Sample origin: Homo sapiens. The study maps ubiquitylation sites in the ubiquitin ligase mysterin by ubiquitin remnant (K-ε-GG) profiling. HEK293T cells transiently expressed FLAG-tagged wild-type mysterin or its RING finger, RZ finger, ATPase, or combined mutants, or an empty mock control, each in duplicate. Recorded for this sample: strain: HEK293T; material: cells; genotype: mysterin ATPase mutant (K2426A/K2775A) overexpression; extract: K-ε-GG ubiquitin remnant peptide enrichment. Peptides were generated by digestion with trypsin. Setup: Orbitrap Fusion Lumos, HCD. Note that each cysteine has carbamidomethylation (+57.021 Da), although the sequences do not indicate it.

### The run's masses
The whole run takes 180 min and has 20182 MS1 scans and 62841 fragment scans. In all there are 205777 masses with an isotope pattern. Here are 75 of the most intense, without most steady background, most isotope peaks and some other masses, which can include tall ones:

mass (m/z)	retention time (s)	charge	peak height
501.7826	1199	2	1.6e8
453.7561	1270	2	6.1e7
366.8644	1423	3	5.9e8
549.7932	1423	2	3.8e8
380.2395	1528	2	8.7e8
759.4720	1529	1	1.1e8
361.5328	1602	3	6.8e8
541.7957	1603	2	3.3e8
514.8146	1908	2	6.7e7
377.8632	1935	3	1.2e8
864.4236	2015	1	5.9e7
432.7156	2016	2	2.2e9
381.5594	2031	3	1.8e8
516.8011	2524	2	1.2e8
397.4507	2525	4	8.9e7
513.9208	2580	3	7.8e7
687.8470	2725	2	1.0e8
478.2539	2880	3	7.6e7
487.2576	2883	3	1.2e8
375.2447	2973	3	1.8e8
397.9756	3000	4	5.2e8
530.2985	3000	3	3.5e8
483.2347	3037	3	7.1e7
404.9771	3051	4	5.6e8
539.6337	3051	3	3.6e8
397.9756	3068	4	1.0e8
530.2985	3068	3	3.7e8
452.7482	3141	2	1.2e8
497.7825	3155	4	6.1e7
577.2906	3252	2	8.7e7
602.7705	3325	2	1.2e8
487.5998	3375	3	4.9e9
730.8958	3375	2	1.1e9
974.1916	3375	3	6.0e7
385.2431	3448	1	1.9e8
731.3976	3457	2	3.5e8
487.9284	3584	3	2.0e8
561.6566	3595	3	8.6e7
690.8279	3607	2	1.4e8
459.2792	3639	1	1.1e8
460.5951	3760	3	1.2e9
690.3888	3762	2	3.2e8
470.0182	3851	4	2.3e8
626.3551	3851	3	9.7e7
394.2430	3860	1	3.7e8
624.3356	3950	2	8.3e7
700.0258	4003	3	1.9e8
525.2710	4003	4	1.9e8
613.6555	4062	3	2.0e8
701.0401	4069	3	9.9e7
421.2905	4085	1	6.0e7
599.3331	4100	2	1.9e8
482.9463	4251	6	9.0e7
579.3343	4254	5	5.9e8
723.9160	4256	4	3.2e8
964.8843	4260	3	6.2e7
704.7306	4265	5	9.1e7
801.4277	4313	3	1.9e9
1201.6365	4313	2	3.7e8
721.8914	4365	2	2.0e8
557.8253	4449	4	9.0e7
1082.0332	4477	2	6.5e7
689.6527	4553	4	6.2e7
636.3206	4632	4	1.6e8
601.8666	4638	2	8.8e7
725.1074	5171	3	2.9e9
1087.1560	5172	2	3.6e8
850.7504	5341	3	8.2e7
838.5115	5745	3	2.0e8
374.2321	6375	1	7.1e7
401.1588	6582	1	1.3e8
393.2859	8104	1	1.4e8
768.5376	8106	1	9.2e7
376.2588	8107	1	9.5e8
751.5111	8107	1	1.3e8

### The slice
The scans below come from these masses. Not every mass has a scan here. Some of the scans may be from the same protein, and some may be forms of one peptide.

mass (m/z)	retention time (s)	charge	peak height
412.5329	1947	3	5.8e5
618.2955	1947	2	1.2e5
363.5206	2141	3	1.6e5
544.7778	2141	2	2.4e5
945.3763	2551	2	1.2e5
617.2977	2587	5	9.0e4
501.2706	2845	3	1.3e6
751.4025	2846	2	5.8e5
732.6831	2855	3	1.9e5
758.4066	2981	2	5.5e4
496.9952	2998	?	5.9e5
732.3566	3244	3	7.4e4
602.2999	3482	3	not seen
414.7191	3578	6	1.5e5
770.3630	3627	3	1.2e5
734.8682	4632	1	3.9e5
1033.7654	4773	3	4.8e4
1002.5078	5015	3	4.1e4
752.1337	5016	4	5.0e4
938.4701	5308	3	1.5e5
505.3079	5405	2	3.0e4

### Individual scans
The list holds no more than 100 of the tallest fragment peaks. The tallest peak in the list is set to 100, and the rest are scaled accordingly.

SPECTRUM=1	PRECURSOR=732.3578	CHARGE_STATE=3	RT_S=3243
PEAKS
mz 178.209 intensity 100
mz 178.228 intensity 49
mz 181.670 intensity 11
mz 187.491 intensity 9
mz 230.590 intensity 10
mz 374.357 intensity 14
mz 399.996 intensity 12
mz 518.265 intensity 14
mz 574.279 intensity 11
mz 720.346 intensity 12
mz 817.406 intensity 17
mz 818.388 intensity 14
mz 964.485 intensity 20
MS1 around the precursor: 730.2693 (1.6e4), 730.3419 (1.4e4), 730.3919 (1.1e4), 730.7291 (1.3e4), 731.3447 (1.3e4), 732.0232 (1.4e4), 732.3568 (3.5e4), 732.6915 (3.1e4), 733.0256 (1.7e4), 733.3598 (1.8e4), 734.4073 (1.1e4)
Fragment ions:
ion	m/z
y5	518.265
y7	817.406
y8	964.485
y14^2	818.388
Candidate sequences:
1. KVFANPEDCVAFGK(+114.04)GENAK 0.55

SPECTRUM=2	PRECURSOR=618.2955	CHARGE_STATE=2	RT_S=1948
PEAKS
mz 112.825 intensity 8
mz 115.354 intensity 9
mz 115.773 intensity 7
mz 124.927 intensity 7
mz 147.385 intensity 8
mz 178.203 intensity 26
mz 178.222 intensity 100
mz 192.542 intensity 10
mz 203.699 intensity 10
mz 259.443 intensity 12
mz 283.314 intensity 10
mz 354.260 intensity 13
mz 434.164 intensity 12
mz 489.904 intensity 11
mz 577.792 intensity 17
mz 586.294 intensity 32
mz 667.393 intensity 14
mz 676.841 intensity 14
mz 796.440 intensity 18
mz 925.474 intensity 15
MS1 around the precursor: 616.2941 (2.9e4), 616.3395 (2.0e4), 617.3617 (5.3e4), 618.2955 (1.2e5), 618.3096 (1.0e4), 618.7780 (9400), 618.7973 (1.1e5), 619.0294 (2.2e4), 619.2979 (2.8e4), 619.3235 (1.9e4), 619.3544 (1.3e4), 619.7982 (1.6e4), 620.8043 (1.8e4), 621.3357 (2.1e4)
Fragment ions:
ion	m/z
y4	667.393
y5	796.440
y6	925.474
prec-64^2	586.294
Candidate sequences:
1. M(+15.99)YEEHLK(+114.04)R 0.90

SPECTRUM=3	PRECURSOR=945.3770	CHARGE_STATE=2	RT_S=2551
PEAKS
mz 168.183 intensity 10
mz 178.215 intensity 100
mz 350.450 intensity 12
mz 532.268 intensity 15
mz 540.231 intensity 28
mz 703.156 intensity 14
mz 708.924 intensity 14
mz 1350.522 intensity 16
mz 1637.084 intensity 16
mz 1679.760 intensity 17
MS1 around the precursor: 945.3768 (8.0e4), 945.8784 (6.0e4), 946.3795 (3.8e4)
Fragment ions:
ion	m/z
y5	540.231
b12	1350.522
Candidate sequences:
1. SMGSQEDDSGNK(+114.04)PSSYS 0.60

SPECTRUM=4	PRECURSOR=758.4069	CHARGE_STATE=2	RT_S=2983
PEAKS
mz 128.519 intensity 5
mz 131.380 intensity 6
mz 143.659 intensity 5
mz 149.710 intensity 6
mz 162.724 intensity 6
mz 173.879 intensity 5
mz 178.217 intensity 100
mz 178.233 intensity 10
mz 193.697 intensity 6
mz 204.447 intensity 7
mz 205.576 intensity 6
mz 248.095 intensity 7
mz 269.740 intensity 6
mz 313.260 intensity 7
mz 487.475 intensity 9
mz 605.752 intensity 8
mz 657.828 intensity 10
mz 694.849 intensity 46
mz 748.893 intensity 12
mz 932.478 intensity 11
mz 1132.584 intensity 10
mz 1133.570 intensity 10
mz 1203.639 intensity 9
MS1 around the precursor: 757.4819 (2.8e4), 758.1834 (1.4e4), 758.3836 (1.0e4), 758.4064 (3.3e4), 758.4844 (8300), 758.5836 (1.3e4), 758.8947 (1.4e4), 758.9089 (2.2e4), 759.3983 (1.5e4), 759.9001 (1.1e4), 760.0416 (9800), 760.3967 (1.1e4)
Fragment ions:
ion	m/z
y7	932.478
y9	1132.584
y10	1203.639
y11-17^2	657.828
Candidate sequences:
1. AIQASLAK(+114.04)VCANR 0.90

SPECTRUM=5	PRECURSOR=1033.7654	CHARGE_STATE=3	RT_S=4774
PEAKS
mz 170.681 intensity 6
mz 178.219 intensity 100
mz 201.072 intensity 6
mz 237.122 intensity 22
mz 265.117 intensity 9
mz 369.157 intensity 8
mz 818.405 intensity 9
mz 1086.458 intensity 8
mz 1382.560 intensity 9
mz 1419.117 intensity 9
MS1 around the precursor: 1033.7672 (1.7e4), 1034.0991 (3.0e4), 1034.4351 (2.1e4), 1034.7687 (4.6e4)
Fragment ions:
ion	m/z
y6	818.405
y21^2	1382.560
b2	265.117
a2	237.122
Candidate sequences:
1. TYADYESVNECMEGVCK(+114.04)MYEEHLK 0.60

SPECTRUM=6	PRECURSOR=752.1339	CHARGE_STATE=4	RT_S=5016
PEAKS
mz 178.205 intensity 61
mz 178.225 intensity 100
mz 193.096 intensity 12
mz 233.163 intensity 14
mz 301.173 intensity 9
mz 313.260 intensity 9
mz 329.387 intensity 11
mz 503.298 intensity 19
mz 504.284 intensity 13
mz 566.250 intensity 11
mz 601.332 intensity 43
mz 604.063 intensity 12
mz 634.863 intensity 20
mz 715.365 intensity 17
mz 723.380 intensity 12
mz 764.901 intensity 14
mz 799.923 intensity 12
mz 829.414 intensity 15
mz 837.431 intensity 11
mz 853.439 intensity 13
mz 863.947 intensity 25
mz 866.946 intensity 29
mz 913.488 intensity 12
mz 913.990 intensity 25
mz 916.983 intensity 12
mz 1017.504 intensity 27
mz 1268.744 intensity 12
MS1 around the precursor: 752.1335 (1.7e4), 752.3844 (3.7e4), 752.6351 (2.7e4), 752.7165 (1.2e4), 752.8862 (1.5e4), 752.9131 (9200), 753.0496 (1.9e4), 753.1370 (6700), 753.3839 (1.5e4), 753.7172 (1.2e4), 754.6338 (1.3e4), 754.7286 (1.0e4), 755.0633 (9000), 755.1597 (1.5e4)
Fragment ions:
ion	m/z
y4	504.284
y5	601.332
y5^2	301.173
y6	715.365
y7	829.414
y9	1017.504
b3	503.298
b13^2	799.923
b14^2	863.947
b15^2	913.488
a2	233.163
b15^2 isotope	913.990
Candidate sequences:
1. FIK(+114.04)PLSNAYHELAQVYSTNNPSELR 0.90

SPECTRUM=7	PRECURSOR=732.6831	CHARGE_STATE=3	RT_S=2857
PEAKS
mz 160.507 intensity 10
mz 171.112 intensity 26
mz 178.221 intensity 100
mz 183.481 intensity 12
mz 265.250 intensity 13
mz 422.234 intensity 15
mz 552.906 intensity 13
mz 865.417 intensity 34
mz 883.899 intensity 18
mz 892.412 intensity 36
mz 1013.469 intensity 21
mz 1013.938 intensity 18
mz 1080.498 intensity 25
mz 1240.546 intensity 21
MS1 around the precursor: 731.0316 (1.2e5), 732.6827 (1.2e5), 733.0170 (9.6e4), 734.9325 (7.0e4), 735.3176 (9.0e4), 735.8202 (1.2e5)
Fragment ions:
ion	m/z
y3	422.234
y7	865.417
y9	1080.498
y10	1240.546
y14^2	892.412
y16^2	1013.469
b2	171.112
y14-17^2	883.899
Candidate sequences:
1. VALETAEK(+114.04)CSQSNNQFQK 0.90

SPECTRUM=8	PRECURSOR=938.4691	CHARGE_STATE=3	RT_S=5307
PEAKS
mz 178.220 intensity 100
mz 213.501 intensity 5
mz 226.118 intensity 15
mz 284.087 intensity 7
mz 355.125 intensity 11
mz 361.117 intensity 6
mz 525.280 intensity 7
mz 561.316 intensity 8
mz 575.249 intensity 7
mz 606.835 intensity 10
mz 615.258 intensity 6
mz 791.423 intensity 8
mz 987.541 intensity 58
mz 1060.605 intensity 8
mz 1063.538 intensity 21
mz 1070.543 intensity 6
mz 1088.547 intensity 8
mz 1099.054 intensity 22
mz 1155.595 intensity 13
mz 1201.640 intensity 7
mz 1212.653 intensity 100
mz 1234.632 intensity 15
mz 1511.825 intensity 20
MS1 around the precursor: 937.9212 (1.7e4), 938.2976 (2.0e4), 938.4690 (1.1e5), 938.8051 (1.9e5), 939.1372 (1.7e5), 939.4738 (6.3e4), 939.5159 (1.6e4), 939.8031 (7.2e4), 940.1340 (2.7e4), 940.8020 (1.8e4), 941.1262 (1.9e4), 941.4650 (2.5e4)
Fragment ions:
ion	m/z
y4	561.316
y6	791.423
y8	987.541
y10	1212.653
y10^2	606.835
y12	1511.825
b6	615.258
y19-18^2	1155.595
b3-18	284.087
b4-18	355.125
int PQ	226.118
int CEA	361.117
int GK(+114.04)PQ	525.280
Candidate sequences:
1. EGDALELTCEAIGK(+114.04)PQPVMVTWVR 0.90

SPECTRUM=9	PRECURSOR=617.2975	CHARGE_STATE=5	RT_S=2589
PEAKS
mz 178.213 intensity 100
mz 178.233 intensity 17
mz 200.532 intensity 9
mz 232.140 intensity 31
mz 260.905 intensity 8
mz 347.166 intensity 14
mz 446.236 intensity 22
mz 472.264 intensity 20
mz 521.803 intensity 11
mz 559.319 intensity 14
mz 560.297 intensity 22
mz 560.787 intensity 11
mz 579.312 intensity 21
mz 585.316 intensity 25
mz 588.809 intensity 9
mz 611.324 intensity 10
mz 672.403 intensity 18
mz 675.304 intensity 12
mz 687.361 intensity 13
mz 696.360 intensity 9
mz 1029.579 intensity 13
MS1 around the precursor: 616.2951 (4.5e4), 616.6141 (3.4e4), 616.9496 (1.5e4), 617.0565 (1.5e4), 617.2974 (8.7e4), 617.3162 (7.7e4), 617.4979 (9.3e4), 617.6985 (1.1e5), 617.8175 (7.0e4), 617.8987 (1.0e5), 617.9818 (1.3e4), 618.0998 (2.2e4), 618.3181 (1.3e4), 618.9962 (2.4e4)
Fragment ions: no assignments
Candidate sequences: unknown

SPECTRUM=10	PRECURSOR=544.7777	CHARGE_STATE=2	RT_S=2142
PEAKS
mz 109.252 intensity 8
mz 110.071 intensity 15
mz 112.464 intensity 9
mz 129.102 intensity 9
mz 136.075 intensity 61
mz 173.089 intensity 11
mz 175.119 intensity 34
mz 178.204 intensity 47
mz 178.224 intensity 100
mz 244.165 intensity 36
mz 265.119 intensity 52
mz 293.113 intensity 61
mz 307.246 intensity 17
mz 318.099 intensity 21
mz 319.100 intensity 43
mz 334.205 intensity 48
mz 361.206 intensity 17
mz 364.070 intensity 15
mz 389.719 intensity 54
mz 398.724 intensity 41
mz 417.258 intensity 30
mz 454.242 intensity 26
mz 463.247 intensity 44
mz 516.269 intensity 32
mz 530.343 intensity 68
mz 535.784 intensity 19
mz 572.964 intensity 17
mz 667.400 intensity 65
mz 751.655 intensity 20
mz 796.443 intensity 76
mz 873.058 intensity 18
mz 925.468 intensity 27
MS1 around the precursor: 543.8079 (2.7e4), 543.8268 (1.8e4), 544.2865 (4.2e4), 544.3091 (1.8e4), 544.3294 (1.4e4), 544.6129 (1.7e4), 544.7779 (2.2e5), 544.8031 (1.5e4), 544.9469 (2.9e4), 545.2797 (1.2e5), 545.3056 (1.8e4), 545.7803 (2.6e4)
Fragment ions:
ion	m/z
y1	175.119
y2	417.258
y3	530.343
y4	667.400
y4^2	334.205
y5	796.443
y5^2	398.724
y6^2	463.247
b2	293.113
y5-18^2	389.719
y6-18^2	454.242
a2	265.119
imm H	110.071
imm Y	136.075
Candidate sequences:
1. YEEHLK(+114.04)R 0.99

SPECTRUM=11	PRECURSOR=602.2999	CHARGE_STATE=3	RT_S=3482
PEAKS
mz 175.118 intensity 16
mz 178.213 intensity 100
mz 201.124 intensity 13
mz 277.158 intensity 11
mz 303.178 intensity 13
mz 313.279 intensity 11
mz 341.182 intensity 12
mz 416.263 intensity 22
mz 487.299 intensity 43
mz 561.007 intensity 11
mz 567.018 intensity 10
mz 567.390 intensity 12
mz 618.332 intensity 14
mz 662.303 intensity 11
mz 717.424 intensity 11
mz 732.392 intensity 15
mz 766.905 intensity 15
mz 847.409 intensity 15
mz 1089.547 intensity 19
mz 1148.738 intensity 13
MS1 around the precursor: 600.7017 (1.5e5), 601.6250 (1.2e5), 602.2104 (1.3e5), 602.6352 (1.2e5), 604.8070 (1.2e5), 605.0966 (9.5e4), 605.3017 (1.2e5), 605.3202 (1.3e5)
Fragment ions:
ion	m/z
y1	175.118
y2	303.178
y3	416.263
y4	487.299
y7	847.409
y8	1089.547
Candidate sequences:
1. ETGVDLTK(+114.04)DNMALQR 0.99

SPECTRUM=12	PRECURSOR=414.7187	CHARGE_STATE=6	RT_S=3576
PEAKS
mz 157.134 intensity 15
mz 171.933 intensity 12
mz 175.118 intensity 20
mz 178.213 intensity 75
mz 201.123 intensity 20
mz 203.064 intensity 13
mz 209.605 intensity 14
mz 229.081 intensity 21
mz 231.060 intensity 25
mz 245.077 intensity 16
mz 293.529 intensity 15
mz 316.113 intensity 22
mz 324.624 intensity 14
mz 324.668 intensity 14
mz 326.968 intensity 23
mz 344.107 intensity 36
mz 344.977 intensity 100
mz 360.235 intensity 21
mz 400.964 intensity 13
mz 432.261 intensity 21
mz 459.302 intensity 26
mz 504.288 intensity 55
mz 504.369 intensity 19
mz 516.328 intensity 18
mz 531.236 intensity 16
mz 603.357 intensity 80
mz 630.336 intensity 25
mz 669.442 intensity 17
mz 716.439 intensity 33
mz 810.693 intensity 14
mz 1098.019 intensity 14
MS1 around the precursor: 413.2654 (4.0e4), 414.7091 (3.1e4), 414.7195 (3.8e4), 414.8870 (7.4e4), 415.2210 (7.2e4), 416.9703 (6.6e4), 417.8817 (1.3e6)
Fragment ions: no assignments
Candidate sequences: unassigned

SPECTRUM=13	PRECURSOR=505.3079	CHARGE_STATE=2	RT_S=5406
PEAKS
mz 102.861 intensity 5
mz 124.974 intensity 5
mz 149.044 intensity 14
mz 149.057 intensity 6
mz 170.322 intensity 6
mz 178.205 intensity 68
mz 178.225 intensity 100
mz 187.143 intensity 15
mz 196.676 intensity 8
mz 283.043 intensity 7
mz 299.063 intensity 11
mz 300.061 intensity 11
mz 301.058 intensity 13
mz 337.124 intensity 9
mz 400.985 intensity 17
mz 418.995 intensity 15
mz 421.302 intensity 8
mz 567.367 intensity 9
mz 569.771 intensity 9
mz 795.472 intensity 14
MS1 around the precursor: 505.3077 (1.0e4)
Fragment ions: no assignments
Candidate sequences: none found

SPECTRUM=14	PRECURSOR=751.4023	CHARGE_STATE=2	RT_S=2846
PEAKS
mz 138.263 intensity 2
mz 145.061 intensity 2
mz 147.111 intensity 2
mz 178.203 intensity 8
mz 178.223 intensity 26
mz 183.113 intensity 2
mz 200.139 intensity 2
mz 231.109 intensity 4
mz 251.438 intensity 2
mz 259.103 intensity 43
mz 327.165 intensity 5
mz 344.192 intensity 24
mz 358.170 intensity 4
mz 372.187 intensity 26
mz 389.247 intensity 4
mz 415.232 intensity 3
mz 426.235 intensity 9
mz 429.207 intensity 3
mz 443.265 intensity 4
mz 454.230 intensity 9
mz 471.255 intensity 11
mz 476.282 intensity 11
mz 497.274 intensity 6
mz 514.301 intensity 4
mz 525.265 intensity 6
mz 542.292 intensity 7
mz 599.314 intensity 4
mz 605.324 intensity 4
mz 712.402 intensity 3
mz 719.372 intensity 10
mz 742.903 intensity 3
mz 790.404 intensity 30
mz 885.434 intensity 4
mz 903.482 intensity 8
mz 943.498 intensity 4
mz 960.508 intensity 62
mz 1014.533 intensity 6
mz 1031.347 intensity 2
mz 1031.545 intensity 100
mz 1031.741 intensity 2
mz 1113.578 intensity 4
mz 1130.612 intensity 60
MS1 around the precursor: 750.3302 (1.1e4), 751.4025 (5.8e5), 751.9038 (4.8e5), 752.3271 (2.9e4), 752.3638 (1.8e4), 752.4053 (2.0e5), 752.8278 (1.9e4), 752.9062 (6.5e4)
Fragment ions:
ion	m/z
y1	147.111
y2	389.247
y3	476.282
y4	605.324
y5	719.372
y6	790.404
y7	903.482
y8	960.508
y9	1031.545
y10	1130.612
b2	145.061
b3	259.103
b4	372.187
b5	471.255
b6	542.292
b7	599.314
b8	712.402
y10-17	1113.578
b5-17	454.230
b6-17	525.265
a3	231.109
a4	344.192
a6	514.301
Candidate sequences:
1. SGNIVAGIANESK(+114.04)K 0.98

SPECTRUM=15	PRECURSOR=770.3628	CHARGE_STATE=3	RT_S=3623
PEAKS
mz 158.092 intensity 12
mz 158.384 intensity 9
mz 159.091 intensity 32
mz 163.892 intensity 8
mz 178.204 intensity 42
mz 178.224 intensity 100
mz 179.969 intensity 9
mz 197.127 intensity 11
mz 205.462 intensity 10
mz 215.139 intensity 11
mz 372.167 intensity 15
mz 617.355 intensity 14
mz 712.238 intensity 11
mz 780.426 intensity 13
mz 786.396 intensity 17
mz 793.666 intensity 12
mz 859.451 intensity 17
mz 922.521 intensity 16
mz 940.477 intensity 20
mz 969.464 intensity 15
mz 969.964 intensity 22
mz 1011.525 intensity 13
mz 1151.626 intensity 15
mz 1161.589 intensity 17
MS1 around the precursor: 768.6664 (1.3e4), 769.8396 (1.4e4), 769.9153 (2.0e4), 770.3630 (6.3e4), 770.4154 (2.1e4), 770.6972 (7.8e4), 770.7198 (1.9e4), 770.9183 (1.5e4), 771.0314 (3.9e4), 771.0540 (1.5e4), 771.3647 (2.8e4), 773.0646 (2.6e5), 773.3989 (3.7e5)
Fragment ions:
ion	m/z
y7	617.355
y8	780.426
y18^2	969.464
b3	372.167
a2	158.092
imm W	159.091
y18^2 isotope	969.964
Candidate sequences:
1. NAWADNANACAK(+114.04)QYAGTGALK 0.60

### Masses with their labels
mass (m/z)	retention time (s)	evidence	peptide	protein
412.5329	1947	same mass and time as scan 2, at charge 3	M(+15.99)YEEHLK(+114.04)R	ERH
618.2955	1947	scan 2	M(+15.99)YEEHLK(+114.04)R	ERH
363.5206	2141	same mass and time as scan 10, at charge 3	YEEHLK(+114.04)R	ERH
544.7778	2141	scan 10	YEEHLK(+114.04)R	ERH
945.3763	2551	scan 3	SMGSQEDDSGNK(+114.04)PSSYS (uncertain)	COPS3, if the peptide is right
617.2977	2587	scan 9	not assigned	-
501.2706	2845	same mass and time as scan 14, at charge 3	SGNIVAGIANESK(+114.04)K	GMPS
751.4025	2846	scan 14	SGNIVAGIANESK(+114.04)K	GMPS
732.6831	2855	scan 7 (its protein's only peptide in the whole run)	VALETAEK(+114.04)CSQSNNQFQK	ABR (rests on one peptide)
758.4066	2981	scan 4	AIQASLAK(+114.04)VCANR	ABCB6
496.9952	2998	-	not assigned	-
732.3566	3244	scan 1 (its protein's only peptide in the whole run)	KVFANPEDCVAFGK(+114.04)GENAK (uncertain)	MGST1, if the peptide is right (rests on one peptide)
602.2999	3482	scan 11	ETGVDLTK(+114.04)DNMALQR	HSPA9
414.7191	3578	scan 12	not assigned	-
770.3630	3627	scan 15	NAWADNANACAK(+114.04)QYAGTGALK (uncertain)	SACM1L, if the peptide is right
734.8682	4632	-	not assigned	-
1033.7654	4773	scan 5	TYADYESVNECMEGVCK(+114.04)MYEEHLK (uncertain)	ERH, if the peptide is right
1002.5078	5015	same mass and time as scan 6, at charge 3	FIK(+114.04)PLSNAYHELAQVYSTNNPSELR	COPS3
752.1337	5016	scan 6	FIK(+114.04)PLSNAYHELAQVYSTNNPSELR	COPS3
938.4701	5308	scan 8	EGDALELTCEAIGK(+114.04)PQPVMVTWVR	CADM1
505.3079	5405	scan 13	not assigned	-

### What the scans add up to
- Scans 2 and 10: 2 peptides of Enhancer of rudimentary homolog (ERH, P84090). These scans cover residues 35-42 of its 104 residues. Scan 5 may belong here too.